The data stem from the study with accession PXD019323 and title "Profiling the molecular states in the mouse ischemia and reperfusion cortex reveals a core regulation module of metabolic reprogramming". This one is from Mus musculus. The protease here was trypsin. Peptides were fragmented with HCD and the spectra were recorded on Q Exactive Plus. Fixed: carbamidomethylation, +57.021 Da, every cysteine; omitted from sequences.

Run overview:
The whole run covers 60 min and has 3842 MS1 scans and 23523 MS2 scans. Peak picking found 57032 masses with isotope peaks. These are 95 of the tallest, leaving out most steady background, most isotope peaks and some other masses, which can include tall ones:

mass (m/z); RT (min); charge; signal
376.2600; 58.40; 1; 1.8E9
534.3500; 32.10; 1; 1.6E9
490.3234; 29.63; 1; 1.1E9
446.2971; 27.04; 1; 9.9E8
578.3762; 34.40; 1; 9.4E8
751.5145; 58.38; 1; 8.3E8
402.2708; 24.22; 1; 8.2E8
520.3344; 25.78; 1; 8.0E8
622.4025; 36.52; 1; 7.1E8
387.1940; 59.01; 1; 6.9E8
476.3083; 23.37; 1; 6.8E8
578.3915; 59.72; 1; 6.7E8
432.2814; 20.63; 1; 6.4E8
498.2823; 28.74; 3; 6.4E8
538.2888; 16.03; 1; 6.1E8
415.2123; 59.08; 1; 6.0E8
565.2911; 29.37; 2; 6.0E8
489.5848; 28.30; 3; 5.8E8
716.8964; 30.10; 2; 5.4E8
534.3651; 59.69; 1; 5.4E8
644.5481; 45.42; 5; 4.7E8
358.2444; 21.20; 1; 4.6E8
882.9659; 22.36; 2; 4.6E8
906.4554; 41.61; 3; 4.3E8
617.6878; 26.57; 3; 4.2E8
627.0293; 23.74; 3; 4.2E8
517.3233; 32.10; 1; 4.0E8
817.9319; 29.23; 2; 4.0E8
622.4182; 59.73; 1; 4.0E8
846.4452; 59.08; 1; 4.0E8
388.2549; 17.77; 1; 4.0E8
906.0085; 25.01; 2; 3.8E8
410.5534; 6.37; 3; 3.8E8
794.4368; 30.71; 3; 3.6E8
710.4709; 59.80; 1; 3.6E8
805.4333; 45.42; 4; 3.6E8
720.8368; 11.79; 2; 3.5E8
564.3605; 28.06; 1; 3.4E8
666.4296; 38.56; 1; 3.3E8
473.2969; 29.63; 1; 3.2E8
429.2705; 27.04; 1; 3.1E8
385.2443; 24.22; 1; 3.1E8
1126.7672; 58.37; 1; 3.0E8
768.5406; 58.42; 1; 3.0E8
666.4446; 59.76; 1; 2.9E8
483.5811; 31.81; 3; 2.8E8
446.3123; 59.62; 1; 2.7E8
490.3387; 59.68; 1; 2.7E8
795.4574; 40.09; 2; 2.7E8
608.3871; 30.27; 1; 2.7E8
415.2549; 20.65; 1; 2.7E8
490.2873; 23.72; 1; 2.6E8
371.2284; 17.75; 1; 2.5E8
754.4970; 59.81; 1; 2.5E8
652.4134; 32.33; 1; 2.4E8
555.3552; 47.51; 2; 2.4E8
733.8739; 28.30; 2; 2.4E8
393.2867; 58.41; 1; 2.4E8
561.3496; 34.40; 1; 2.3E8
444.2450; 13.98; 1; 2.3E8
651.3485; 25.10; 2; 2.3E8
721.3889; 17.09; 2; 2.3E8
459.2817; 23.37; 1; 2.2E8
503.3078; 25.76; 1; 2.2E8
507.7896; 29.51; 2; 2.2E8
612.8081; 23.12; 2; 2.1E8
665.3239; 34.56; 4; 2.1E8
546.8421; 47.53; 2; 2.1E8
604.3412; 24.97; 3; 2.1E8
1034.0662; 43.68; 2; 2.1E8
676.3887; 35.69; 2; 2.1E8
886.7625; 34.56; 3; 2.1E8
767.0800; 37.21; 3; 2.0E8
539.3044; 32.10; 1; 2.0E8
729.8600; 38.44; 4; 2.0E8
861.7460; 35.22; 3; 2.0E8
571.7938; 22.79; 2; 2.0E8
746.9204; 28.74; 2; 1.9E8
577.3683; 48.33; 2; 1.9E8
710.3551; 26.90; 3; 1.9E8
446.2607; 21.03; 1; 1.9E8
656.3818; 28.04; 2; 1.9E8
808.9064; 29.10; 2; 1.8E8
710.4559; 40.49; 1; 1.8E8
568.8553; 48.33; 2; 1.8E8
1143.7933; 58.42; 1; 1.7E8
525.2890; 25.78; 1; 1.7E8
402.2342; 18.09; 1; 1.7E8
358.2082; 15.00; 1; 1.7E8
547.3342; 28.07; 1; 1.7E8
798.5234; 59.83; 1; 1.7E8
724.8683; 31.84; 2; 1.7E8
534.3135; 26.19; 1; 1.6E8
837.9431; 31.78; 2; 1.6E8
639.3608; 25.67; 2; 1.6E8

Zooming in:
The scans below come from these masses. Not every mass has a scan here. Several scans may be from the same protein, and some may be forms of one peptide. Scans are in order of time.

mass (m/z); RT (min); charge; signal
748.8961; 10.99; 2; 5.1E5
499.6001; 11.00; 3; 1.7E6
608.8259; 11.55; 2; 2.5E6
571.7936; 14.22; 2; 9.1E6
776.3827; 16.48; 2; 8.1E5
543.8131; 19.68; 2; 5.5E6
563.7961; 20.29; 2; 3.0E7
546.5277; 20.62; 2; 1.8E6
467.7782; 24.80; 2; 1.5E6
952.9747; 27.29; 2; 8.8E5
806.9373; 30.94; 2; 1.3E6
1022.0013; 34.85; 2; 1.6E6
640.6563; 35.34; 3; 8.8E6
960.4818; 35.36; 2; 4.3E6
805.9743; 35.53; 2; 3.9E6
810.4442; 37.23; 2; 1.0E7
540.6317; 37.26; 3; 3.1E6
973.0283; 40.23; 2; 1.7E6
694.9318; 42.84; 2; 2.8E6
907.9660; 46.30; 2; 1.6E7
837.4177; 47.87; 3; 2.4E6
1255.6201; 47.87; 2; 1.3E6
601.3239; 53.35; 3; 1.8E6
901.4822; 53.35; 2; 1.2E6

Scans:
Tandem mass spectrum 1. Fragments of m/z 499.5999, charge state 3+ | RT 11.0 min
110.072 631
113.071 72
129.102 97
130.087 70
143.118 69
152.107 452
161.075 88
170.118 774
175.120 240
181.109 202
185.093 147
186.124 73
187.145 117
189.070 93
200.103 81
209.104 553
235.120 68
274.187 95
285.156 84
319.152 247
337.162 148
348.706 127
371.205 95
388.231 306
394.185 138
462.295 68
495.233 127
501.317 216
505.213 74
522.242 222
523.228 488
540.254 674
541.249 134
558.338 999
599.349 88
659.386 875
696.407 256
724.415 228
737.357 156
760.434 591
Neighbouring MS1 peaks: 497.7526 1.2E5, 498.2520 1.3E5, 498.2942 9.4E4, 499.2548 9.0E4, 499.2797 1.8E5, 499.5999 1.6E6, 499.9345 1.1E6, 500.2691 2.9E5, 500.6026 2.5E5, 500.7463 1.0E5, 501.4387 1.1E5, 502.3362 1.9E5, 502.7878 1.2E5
Peak labels: 175.120 -> y1 +R, 274.187 -> y2 +V, 388.231 -> y3 +N, 501.317 -> y4 +I, 558.338 -> y5 +G, 659.386 -> y6 +T, 760.434 -> y7 +T, 209.104 -> b2 +HA, 337.162 -> b3 +Q, 394.185 -> b4 +G, 523.228 -> b5 +E, 737.357 -> b6 +K(hib), 371.205 -> y3-NH3, 319.152 -> b3-H2O, 505.213 -> b5-H2O, 181.109 -> a2, 495.233 -> a5, 200.103 -> internal AQ, 285.156 -> internal GIN, 110.072 -> immonium H
First choice: HAQGEK(hib)TTGINVR, 90%

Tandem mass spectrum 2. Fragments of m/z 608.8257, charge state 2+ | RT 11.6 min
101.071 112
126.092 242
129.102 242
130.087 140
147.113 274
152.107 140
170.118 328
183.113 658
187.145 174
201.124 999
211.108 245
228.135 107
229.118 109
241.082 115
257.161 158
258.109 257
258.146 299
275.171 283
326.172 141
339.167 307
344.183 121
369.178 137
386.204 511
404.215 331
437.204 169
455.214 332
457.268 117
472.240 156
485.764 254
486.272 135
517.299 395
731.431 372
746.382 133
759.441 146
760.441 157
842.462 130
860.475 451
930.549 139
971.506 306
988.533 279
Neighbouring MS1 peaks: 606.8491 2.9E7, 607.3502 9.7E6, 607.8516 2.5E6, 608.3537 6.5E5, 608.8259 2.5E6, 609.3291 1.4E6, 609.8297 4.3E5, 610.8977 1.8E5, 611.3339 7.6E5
Peak labels: 147.113 -> y1 +K, 275.171 -> y2 +Q, 404.215 -> y3 +E, 517.299 -> y4 +I, 731.431 -> y5 +K(hib), 860.475 -> y6 +E, 988.533 -> y7 +Q, 229.118 -> b2 +EV, 129.102 -> y1-H2O, 130.087 -> y1-NH3, 257.161 -> y2-H2O, 258.146 -> y2-NH3, 386.204 -> y3-H2O, 842.462 -> y6-H2O, 971.506 -> y7-NH3, 485.764 -> y7-H2O^2+, 211.108 -> b2-H2O, 339.167 -> b3-H2O, 201.124 -> a2, 228.135 -> internal VQ, 258.109 -> internal QE, 326.172 -> internal EK(hib)-H2O, 344.183 -> internal EK(hib), 457.268 -> internal EK(hib)I, 472.240 -> internal QEK(hib), 101.071 -> immonium Q
First choice: EVQEK(hib)IEQK, 90%

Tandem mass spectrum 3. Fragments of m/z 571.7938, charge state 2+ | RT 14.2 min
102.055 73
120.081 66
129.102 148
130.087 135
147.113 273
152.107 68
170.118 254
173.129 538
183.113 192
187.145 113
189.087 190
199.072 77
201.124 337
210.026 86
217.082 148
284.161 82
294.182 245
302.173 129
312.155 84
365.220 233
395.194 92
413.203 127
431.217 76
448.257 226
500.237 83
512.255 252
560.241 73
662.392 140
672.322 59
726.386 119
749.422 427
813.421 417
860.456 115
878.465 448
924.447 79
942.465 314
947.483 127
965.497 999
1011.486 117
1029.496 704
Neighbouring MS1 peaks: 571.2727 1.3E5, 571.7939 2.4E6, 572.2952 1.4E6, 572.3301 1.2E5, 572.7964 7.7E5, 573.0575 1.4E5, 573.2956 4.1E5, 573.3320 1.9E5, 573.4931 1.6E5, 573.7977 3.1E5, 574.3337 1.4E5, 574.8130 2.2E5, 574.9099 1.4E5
Peak labels: 147.113 -> y1 +K, 294.182 -> y2 +F, 365.220 -> y3 +A, 512.255 -> y4 +M(ox), 726.386 -> y5 +K(hib), 813.421 -> y6 +S, 942.465 -> y7 +E, 1029.496 -> y8 +S, 201.124 -> b2 +IS, 129.102 -> y1-H2O, 130.087 -> y1-NH3, 448.257 -> y4-CH4SO, 662.392 -> y5-CH4SO, 749.422 -> y6-CH4SO, 878.465 -> y7-CH4SO, 924.447 -> y7-H2O, 965.497 -> y8-CH4SO, 1011.486 -> y8-H2O, 183.113 -> b2-H2O, 312.155 -> b3-H2O, 173.129 -> a2, 302.173 -> a3, 189.087 -> internal SE-CO, 199.072 -> internal SE-H2O, 217.082 -> internal SE, 413.203 -> internal ESK(hib)-H2O, 431.217 -> internal ESK(hib), 102.055 -> immonium E, 120.081 -> immonium F
First choice: ISESK(hib)M(ox)AFK, 90%

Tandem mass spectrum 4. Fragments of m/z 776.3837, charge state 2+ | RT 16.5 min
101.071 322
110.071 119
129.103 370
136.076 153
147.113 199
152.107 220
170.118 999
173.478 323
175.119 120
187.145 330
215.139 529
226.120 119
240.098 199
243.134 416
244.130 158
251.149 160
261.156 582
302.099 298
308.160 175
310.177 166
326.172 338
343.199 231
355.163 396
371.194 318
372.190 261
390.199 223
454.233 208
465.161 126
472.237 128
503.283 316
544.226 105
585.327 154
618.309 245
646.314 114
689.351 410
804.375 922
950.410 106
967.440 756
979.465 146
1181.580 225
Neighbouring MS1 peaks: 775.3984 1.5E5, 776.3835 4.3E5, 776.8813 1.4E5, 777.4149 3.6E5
Peak labels: 147.113 -> y1 +K, 261.156 -> y2 +N, 390.199 -> y3 +E, 503.283 -> y4 +L, 618.309 -> y5 +D, 689.351 -> y6 +A, 804.375 -> y7 +D, 967.440 -> y8 +Y, 1181.580 -> y9 +K(hib), 243.134 -> b2 +IE, 371.194 -> b3 +Q, 585.327 -> b4 +K(hib), 646.314 -> b10^2+, 129.103 -> y1-H2O, 244.130 -> y2-NH3, 372.190 -> y3-H2O, 950.410 -> y8-NH3, 215.139 -> a2, 343.199 -> a3, 302.099 -> internal DAD, 465.161 -> internal YDAD, 101.071 -> immonium Q, 136.076 -> immonium Y
First choice: IEQK(hib)YDADLENK, 90%

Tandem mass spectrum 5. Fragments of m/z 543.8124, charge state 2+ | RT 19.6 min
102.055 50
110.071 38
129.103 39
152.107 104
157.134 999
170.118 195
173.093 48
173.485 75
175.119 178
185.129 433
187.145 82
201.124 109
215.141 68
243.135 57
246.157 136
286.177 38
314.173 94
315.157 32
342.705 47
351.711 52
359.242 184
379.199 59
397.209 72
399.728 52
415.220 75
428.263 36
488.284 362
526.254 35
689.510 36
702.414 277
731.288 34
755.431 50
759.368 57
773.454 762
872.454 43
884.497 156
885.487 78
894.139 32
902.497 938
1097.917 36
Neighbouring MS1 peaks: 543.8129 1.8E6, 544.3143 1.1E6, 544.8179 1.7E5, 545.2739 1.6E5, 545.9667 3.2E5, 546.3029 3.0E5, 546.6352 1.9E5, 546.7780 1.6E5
Peak labels: 175.119 -> y1 +R, 246.157 -> y2 +A, 359.242 -> y3 +L, 488.284 -> y4 +E, 702.414 -> y5 +K(hib), 351.711 -> y5^2+, 773.454 -> y6 +A, 902.497 -> y7 +E, 185.129 -> b2 +AL, 314.173 -> b3 +E, 342.705 -> y5-H2O^2+, 157.134 -> a2, 286.177 -> a3, 215.141 -> internal LE-CO, 243.135 -> internal LE, 397.209 -> internal EAK(hib)-H2O, 415.220 -> internal EAK(hib), 102.055 -> immonium E
First choice: ALEAK(hib)ELAR, 90%

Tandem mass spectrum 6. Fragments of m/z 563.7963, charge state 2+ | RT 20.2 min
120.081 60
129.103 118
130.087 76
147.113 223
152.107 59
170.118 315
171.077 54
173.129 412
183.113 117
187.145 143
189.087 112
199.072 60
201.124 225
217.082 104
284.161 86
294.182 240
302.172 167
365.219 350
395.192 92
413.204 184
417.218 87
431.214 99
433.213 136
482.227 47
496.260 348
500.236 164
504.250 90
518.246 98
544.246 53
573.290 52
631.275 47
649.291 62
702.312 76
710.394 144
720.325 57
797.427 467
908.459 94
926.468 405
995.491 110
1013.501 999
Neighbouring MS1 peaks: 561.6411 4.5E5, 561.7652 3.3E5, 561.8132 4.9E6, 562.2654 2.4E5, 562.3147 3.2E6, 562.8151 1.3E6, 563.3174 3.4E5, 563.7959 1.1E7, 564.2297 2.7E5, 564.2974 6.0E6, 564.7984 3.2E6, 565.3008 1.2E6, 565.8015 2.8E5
Relative to scan 3, this peptide measures about 16.00 Da lighter. The peaks in common include scan 3's b2, y1, y2 and y3. Moved by the same mass: scan 3's y4 to 496.260, y5 to 710.394, y6 to 797.427, y7 to 926.468, y8 to 1013.501.
Peak labels: 147.113 -> y1 +K, 294.182 -> y2 +F, 365.219 -> y3 +A, 496.260 -> y4 +M, 710.394 -> y5 +K(hib), 797.427 -> y6 +S, 926.468 -> y7 +E, 1013.501 -> y8 +S, 201.124 -> b2 +IS, 129.103 -> y1-H2O, 130.087 -> y1-NH3, 908.459 -> y7-H2O, 995.491 -> y8-H2O, 183.113 -> b2-H2O, 482.227 -> b8-NH3^2+, 173.129 -> a2, 302.172 -> a3, 189.087 -> internal SE-CO, 199.072 -> internal SE-H2O, 217.082 -> internal SE, 413.204 -> internal ESK(hib)-H2O, 417.218 -> internal K(hib)MA, 431.214 -> internal ESK(hib), 433.213 -> internal SK(hib)M, 504.250 -> internal SK(hib)MA, 518.246 -> internal SESK(hib), 120.081 -> immonium F
First choice: ISESK(hib)MAFK, 90%

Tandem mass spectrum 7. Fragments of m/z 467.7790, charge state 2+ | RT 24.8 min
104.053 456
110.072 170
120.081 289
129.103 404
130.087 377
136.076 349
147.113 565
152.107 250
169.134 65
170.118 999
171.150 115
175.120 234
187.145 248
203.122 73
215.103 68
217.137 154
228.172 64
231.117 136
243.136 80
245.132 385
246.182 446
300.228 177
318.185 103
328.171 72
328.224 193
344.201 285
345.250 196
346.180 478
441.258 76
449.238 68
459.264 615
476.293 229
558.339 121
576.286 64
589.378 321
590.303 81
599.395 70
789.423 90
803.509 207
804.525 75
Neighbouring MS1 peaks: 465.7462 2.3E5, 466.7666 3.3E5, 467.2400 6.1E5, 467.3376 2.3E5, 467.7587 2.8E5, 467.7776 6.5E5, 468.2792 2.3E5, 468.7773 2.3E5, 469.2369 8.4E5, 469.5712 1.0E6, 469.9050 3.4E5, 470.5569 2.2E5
Peak labels: 147.113 -> y1 +K, 246.182 -> y2 +V, 345.250 -> y3 +V, 476.293 -> y4 +M, 589.378 -> y5 +I, 803.509 -> y6 +K(hib), 346.180 -> b2 +MK(hib), 459.264 -> b3 +I, 590.303 -> b4 +M, 129.103 -> y1-H2O, 130.087 -> y1-NH3, 228.172 -> y2-H2O, 328.224 -> y3-NH3, 328.171 -> b2-H2O, 441.258 -> b3-H2O, 318.185 -> a2, 203.122 -> internal MV-CO, 217.137 -> internal IM-CO, 231.117 -> internal MV, 245.132 -> internal IM, 344.201 -> internal IMV, 104.053 -> immonium M
First choice: MK(hib)IMVVK, 90%

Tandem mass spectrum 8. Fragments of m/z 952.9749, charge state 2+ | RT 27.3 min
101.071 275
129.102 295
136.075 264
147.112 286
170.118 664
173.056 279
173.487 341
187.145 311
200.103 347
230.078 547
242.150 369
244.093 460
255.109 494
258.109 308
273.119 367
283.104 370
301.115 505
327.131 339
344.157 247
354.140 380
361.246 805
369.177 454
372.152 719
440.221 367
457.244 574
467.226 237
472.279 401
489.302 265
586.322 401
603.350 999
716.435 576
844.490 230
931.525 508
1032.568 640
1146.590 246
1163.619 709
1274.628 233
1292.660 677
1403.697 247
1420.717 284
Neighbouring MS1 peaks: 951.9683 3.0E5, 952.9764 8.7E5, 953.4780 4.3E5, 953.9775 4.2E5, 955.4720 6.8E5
Peak labels: 147.112 -> y1 +K, 361.246 -> y2 +K(hib), 489.302 -> y3 +Q, 603.350 -> y4 +N, 716.435 -> y5 +I, 844.490 -> y6 +Q, 931.525 -> y7 +S, 1032.568 -> y8 +T, 1163.619 -> y9 +M, 1292.660 -> y10 +E, 1420.717 -> y11 +Q, 173.056 -> b2 +GD, 230.078 -> b3 +G, 301.115 -> b4 +A, 372.152 -> b5 +A, 129.102 -> y1-H2O, 472.279 -> y3-NH3, 586.322 -> y4-NH3, 1146.590 -> y9-NH3, 1274.628 -> y10-H2O, 1403.697 -> y11-NH3, 283.104 -> b4-H2O, 354.140 -> b5-H2O, 467.226 -> b6-H2O, 273.119 -> a4, 344.157 -> a5, 200.103 -> internal GAA, 242.150 -> internal LQ, 244.093 -> internal DGA, 258.109 -> internal QE, 457.244 -> internal NQK(hib), 101.071 -> immonium Q
First choice: GDGAALQEMTSQINQK(hib)K, 90%

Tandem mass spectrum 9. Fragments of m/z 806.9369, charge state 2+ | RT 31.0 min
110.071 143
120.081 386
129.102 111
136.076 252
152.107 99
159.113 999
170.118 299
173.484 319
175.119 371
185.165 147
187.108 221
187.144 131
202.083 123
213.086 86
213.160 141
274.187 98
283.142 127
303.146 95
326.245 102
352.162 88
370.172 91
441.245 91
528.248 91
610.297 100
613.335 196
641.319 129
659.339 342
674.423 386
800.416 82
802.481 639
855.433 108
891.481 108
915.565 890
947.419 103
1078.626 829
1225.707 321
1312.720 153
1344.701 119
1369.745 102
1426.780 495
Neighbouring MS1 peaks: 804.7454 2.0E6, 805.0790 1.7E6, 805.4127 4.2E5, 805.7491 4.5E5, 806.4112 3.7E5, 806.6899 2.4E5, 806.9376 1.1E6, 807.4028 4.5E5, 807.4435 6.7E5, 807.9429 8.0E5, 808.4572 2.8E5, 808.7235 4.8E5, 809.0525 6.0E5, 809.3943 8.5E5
Peak labels: 175.119 -> y1 +R, 274.187 -> y2 +V, 674.423 -> y5 +SK(hib)V, 802.481 -> y6 +Q, 915.565 -> y7 +L, 1078.626 -> y8 +Y, 1225.707 -> y9 +F, 1312.720 -> y10 +S, 1369.745 -> y11 +G, 1426.780 -> y12 +G, 187.108 -> b2 +SV, 283.142 -> b4-H2O, 370.172 -> b5-H2O, 159.113 -> a2, 202.083 -> internal GGS, 120.081 -> immonium F, 136.076 -> immonium Y
First choice: SVGGSFYLQSK(hib)VVR, 90%

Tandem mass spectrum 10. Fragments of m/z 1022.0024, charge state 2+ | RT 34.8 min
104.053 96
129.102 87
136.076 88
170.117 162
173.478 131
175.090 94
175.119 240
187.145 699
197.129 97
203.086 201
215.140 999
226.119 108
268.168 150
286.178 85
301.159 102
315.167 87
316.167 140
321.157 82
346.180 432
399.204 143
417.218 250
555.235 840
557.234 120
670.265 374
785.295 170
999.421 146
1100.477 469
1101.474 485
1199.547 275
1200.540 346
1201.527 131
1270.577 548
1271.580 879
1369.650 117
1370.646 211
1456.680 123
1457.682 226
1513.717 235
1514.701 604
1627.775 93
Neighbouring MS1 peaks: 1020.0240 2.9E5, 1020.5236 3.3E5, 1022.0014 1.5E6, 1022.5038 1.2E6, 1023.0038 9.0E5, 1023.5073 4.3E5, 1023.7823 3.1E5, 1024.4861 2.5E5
Peak labels: 175.119 -> y1 +R, 555.235 -> y4 +GCY, 670.265 -> y5 +D, 785.295 -> y6 +D, 999.421 -> y7 +K(hib), 1100.477 -> y8 +T, 1199.547 -> y9 +V, 1270.577 -> y10 +A, 1369.650 -> y11 +V, 1456.680 -> y12 +S, 1513.717 -> y13 +G, 215.140 -> b2 +TL, 346.180 -> b3 +M, 417.218 -> b4 +A, 321.157 -> y2-NH3, 197.129 -> b2-H2O, 399.204 -> b4-H2O, 187.145 -> a2, 175.090 -> internal MA-CO, 203.086 -> internal MA, 315.167 -> internal GSVA, 104.053 -> immonium M, 136.076 -> immonium Y, 1101.474 -> y8 iso1
First choice: TLMALGSVAVTK(hib)DDGCYR, 90%

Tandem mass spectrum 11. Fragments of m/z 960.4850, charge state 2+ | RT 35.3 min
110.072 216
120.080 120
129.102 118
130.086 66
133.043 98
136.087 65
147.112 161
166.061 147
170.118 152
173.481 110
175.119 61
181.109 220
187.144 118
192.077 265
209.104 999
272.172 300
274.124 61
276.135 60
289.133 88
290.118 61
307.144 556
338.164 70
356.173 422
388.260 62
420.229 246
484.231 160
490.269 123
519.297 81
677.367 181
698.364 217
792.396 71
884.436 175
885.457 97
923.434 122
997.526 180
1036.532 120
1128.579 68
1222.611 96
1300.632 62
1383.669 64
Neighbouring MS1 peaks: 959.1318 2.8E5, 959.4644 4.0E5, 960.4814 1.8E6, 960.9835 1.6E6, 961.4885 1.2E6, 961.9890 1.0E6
Peak labels: 147.112 -> y1 +K, 307.144 -> y2 +C, 420.229 -> y3 +L, 519.297 -> y4 +V, 677.367 -> y6 +GT, 792.396 -> y7 +D, 923.434 -> y8 +M, 209.104 -> b2 +AH, 356.173 -> b3 +F, 484.231 -> b4 +Q, 698.364 -> b5 +K(hib), 884.436 -> b6 +W, 997.526 -> b7 +L, 1128.579 -> b8 +M, 129.102 -> y1-H2O, 130.086 -> y1-NH3, 289.133 -> y2-H2O, 290.118 -> y2-NH3, 338.164 -> b3-H2O, 181.109 -> a2, 274.124 -> internal LC, 276.135 -> internal FQ, 490.269 -> internal FQK(hib), 110.072 -> immonium H, 120.080 -> immonium F, 133.043 -> immonium C(cam)
First choice: AHFQK(hib)WLMDGTVLCK, 90%

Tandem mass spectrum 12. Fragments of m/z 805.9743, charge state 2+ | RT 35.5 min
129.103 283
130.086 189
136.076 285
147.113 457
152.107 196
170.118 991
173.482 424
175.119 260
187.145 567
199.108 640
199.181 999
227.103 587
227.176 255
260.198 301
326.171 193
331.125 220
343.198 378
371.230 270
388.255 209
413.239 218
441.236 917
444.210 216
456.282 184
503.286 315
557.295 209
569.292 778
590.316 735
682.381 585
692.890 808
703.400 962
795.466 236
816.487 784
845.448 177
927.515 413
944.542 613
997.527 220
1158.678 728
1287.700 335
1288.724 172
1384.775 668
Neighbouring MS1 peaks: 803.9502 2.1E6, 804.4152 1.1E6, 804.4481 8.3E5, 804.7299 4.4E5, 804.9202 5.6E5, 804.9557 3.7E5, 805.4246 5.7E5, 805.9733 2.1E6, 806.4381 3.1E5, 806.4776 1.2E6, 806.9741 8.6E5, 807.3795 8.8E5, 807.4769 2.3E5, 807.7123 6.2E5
Peak labels: 147.113 -> y1 +K, 260.198 -> y2 +L, 388.255 -> y3 +Q, 503.286 -> y4 +D, 590.316 -> y5 +S, 703.400 -> y6 +L, 816.487 -> y7 +I, 944.542 -> y8 +Q, 1158.678 -> y9 +K(hib), 1384.775 -> y11 +PE, 692.890 -> y11^2+, 227.176 -> b2 +LI, 795.466 -> b6, 129.103 -> y1-H2O, 130.086 -> y1-NH3, 371.230 -> y3-NH3, 343.198 -> y6-H2O^2+, 927.515 -> y8-NH3, 199.181 -> a2, 199.108 -> internal PE-CO, 227.103 -> internal PE, 331.125 -> internal SDQ, 441.236 -> internal PEK(hib), 444.210 -> internal LSDQ, 456.282 -> internal K(hib)QI, 569.292 -> internal PEK(hib)Q, 682.381 -> internal PEK(hib)QI
First choice: LIPEK(hib)QILSDQLK, 90%

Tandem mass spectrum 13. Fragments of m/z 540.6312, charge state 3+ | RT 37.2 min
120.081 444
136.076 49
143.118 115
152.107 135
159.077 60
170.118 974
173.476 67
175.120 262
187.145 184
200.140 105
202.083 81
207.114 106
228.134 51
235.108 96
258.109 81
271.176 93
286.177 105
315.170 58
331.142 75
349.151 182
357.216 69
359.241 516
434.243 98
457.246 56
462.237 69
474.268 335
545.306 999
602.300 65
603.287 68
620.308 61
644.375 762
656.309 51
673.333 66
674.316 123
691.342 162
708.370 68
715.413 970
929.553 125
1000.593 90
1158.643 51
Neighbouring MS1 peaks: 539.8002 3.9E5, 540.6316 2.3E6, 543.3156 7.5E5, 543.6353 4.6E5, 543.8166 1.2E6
Peak labels: 175.120 -> y1 +R, 359.241 -> y3 +AI, 474.268 -> y4 +D, 545.306 -> y5 +A, 644.375 -> y6 +V, 715.413 -> y7 +A, 929.553 -> y8 +K(hib), 1000.593 -> y9 +A, 1158.643 -> y11 +SA, 235.108 -> b2 +FS, 349.151 -> b3 +N, 462.237 -> b4 +I, 620.308 -> b6 +SA, 691.342 -> b7 +A, 271.176 -> y2-NH3, 457.246 -> y4-NH3, 331.142 -> b3-H2O, 602.300 -> b6-H2O, 603.287 -> b6-NH3, 673.333 -> b7-H2O, 674.316 -> b7-NH3, 207.114 -> a2, 434.243 -> a4, 159.077 -> internal SA, 200.140 -> internal NI-CO, 202.083 -> internal SN, 228.134 -> internal NI, 258.109 -> internal ADA, 286.177 -> internal AK(hib), 315.170 -> internal SNI, 357.216 -> internal AAK(hib), 120.081 -> immonium F
First choice: FSNISAAK(hib)AVADAIR, 90%

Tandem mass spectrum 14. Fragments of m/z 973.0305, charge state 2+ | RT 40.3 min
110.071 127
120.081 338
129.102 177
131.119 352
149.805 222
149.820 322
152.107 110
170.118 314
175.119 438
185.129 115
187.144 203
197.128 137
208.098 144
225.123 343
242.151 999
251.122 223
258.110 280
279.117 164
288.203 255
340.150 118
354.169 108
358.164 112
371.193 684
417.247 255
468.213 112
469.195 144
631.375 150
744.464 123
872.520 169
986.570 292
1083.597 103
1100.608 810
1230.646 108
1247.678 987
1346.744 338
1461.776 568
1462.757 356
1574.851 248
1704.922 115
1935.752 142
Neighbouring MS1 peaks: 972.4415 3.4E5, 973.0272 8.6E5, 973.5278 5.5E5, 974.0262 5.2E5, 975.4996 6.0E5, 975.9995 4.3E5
Peak labels: 175.119 -> y1 +R, 288.203 -> y2 +L, 417.247 -> y3 +E, 631.375 -> y4 +K(hib), 744.464 -> y5 +L, 872.520 -> y6 +Q, 986.570 -> y7 +N, 1100.608 -> y8 +N, 1247.678 -> y9 +F, 1346.744 -> y10 +V, 1461.776 -> y11 +D, 1574.851 -> y12 +I, 242.151 -> b2 +LQ, 371.193 -> b3 +E, 1230.646 -> y9-NH3, 225.123 -> b2-NH3, 354.169 -> b3-NH3, 258.110 -> internal QE, 340.150 -> internal EID-H2O, 358.164 -> internal EID, 120.081 -> immonium F
First choice: LQEIDVFNNQLK(hib)ELR, 90%

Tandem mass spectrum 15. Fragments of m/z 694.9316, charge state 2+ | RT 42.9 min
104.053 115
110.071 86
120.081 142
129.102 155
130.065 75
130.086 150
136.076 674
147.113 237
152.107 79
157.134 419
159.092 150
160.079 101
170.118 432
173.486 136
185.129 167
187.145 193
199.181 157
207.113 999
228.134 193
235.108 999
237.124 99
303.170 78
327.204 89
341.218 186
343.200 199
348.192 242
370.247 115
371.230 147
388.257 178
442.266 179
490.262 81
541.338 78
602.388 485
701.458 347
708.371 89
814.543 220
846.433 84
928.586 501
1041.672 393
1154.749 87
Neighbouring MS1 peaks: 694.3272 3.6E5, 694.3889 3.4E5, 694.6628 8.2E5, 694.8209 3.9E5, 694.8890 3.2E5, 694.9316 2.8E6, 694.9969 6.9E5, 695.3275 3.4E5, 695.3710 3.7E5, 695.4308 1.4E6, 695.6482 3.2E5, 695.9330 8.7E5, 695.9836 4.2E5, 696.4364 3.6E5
Peak labels: 147.113 -> y1 +K, 388.257 -> y3 +QI, 602.388 -> y4 +K(hib), 701.458 -> y5 +V, 814.543 -> y6 +L, 928.586 -> y7 +N, 1041.672 -> y8 +L, 1154.749 -> y9 +I, 235.108 -> b2 +AY, 348.192 -> b3 +I, 129.102 -> y1-H2O, 130.086 -> y1-NH3, 370.247 -> y3-H2O, 371.230 -> y3-NH3, 207.113 -> a2, 228.134 -> internal LN, 327.204 -> internal NLV, 341.218 -> internal ILN, 343.200 -> internal K(hib)Q, 442.266 -> internal VK(hib)Q, 541.338 -> internal NLVK(hib), 136.076 -> immonium Y
First choice: AYILNLVK(hib)QIK, 90%

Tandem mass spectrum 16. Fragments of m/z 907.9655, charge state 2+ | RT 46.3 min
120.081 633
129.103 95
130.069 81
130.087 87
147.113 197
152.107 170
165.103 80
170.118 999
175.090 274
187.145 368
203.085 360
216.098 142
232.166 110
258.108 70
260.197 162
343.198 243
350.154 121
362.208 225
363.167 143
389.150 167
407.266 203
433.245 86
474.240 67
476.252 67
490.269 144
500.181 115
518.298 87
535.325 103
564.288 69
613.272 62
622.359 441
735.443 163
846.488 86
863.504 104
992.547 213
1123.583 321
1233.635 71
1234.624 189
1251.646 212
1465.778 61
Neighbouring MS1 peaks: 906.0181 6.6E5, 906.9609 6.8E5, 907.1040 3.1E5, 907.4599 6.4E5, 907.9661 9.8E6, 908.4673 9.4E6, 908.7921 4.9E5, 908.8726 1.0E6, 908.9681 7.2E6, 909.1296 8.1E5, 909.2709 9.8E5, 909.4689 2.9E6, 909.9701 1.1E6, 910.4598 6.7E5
Peak labels: 147.113 -> y1 +K, 260.197 -> y2 +L, 407.266 -> y3 +F, 535.325 -> y4 +Q, 622.359 -> y5 +S, 735.443 -> y6 +I, 863.504 -> y7 +Q, 992.547 -> y8 +E, 1123.583 -> y9 +M, 1251.646 -> y10 +Q, 1465.778 -> y11 +K(hib), 203.085 -> b2 +MA, 350.154 -> b3 +F, 564.288 -> b4 +K(hib), 129.103 -> y1-H2O, 130.087 -> y1-NH3, 518.298 -> y4-NH3, 1233.635 -> y10-H2O, 1234.624 -> y10-NH3, 175.090 -> a2, 216.098 -> internal SQ, 258.108 -> internal EQ, 343.198 -> internal K(hib)Q, 362.208 -> internal FK(hib), 363.167 -> internal SQF, 389.150 -> internal QME, 433.245 -> internal AFK(hib), 474.240 -> internal K(hib)QM, 476.252 -> internal ISQF, 490.269 -> internal FK(hib)Q, 120.081 -> immonium F
First choice: MAFK(hib)QMEQISQFLK, 90%

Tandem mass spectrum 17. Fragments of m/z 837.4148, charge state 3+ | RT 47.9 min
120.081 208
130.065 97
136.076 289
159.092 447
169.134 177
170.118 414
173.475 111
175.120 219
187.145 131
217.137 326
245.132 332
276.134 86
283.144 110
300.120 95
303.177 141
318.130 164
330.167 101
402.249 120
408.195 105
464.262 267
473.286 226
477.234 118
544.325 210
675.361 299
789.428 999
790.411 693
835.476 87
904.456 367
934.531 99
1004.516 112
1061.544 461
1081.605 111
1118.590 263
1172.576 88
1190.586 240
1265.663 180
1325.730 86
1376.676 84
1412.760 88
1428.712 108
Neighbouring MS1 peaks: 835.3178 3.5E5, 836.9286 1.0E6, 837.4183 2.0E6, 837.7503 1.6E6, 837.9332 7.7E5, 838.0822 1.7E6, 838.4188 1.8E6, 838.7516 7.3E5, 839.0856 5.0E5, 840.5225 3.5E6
Peak labels: 175.120 -> y1 +R, 303.177 -> y2 +Q, 402.249 -> y3 +V, 473.286 -> y4 +A, 544.325 -> y5 +A, 675.361 -> y6 +M, 1004.516 -> y8 +K(hib)D, 1061.544 -> y9 +G, 1190.586 -> y10 +E, 1376.676 -> y11 +W, 318.130 -> b3 +TTD, 1172.576 -> y10-H2O, 300.120 -> b3-H2O, 330.167 -> internal TDI, 477.234 -> internal TDIF, 120.081 -> immonium F, 159.092 -> immonium W
First choice: TTDIFQTVDLWEGK(hib)DMAAVQR, 90%

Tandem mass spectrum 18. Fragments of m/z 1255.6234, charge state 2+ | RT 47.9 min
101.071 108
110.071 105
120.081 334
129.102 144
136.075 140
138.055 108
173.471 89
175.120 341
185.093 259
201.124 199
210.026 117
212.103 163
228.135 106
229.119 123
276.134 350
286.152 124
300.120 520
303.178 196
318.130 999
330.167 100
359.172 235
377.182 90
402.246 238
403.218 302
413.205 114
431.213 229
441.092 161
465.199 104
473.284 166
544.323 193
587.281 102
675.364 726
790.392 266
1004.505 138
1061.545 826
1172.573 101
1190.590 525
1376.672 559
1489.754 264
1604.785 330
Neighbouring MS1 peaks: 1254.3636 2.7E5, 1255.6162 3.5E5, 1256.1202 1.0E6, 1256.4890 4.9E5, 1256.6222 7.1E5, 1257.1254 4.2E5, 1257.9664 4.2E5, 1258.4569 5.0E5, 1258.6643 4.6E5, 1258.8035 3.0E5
Same neutral mass as scan 17, at another charge and at about the same time. The peaks in common include that scan's y2, y3, y4, y5, y6, y9, y10 and y11.
Peak labels: 175.120 -> y1 +R, 303.178 -> y2 +Q, 402.246 -> y3 +V, 473.284 -> y4 +A, 544.323 -> y5 +A, 675.364 -> y6 +M, 790.392 -> y7 +D, 1061.545 -> y9 +GK(hib), 1190.590 -> y10 +E, 1376.672 -> y11 +W, 1489.754 -> y12 +L, 1604.785 -> y13 +D, 318.130 -> b3 +TTD, 431.213 -> b4 +I, 286.152 -> y2-NH3, 1172.573 -> y10-H2O, 587.281 -> y10-NH3^2+, 185.093 -> b2-H2O, 300.120 -> b3-H2O, 413.205 -> b4-H2O, 403.218 -> a4, 201.124 -> internal TV, 228.135 -> internal VQ, 229.119 -> internal DI, 276.134 -> internal FQ, 330.167 -> internal K(hib)D, 359.172 -> internal FQT-H2O, 377.182 -> internal FQT, 101.071 -> immonium Q, 120.081 -> immonium F
First choice: TTDIFQTVDLWEGK(hib)DMAAVQR, 90%

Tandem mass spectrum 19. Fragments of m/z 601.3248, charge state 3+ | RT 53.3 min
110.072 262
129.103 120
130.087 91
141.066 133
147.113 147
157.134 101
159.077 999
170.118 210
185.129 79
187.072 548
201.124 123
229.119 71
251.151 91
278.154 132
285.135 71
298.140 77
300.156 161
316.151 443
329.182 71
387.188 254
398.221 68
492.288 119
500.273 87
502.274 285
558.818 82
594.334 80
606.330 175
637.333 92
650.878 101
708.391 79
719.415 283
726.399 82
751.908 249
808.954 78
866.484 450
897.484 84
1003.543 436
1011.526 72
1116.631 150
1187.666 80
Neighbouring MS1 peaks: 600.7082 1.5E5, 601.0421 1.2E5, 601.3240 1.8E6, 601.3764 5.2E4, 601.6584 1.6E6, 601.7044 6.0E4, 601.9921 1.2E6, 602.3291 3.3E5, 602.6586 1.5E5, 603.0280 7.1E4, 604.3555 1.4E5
Peak labels: 147.113 -> y1 +K, 278.154 -> y2 +M, 492.288 -> y3 +K(hib), 606.330 -> y4 +N, 719.415 -> y5 +L, 866.484 -> y6 +F, 1003.543 -> y7 +H, 502.274 -> y7^2+, 1116.631 -> y8 +L, 558.818 -> y8^2+, 1187.666 -> y9 +A, 594.334 -> y9^2+, 650.878 -> y10^2+ +L, 708.391 -> y11^2+ +D, 751.908 -> y12^2+ +S, 187.072 -> b2 +DA, 300.156 -> b3 +L, 387.188 -> b4 +S, 129.103 -> y1-H2O, 130.087 -> y1-NH3, 159.077 -> a2, 157.134 -> internal AL-CO, 185.129 -> internal AL, 201.124 -> internal LS, 229.119 -> internal DL, 251.151 -> internal LH, 285.135 -> internal HF, 298.140 -> internal LSD-H2O, 316.151 -> internal LSD, 329.182 -> internal NK(hib), 398.221 -> internal LHF, 110.072 -> immonium H
First choice: DALSDLALHFLNK(hib)MK, 90%

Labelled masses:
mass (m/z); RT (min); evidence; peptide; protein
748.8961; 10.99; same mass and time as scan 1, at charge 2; HAQGEK(hib)TTGINVR; Cct4
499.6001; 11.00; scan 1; HAQGEK(hib)TTGINVR; Cct4
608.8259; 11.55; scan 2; EVQEK(hib)IEQK; Tagln3
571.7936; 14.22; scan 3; ISESK(hib)M(ox)AFK; Tagln3
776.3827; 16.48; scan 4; IEQK(hib)YDADLENK; Tagln3
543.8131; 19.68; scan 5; ALEAK(hib)ELAR; Itsn1
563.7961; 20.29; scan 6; ISESK(hib)MAFK; Tagln3
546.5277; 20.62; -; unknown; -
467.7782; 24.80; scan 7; MK(hib)IMVVK; Cct4
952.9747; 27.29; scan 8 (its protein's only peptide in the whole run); GDGAALQEMTSQINQK(hib)K; Tsr2 (rests on one peptide)
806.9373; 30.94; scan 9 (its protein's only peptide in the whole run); SVGGSFYLQSK(hib)VVR; Pam16 (rests on one peptide)
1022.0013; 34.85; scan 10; TLMALGSVAVTK(hib)DDGCYR; Tagln3
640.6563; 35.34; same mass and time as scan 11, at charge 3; AHFQK(hib)WLMDGTVLCK; Tagln3
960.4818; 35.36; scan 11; AHFQK(hib)WLMDGTVLCK; Tagln3
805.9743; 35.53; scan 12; LIPEK(hib)QILSDQLK; Itsn1
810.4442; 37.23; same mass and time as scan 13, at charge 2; FSNISAAK(hib)AVADAIR; Cct4
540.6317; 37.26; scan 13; FSNISAAK(hib)AVADAIR; Cct4
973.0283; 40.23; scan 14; LQEIDVFNNQLK(hib)ELR; Itsn1
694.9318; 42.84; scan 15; AYILNLVK(hib)QIK; Cct4
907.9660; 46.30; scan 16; MAFK(hib)QMEQISQFLK; Tagln3
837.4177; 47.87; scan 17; TTDIFQTVDLWEGK(hib)DMAAVQR; Tagln3
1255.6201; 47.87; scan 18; TTDIFQTVDLWEGK(hib)DMAAVQR; Tagln3
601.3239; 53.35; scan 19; DALSDLALHFLNK(hib)MK; Cct4
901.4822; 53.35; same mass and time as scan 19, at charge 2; DALSDLALHFLNK(hib)MK; Cct4

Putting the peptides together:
- Scans 1, 7, 13, 15 and 19: 5 peptides of T-complex protein 1 subunit delta (Cct4, P80315). These scans cover residues 35-49, 281-291, 307-326 and 484-496 of its 539 residues.
- Scans 2, 3, 4, 6, 10, 11, 16, 17 and 18: 7 peptides of Transgelin-3 (Tagln3, Q9R1Q8). These scans cover residues 13-29, 50-64, 80-98 and 107-145 of its 199 residues.
- Scans 5, 12 and 14: 3 peptides of Intersectin-1 (Itsn1, Q9Z0R4). These scans cover residues 540-552, 570-578 and 596-610 of its 1714 residues.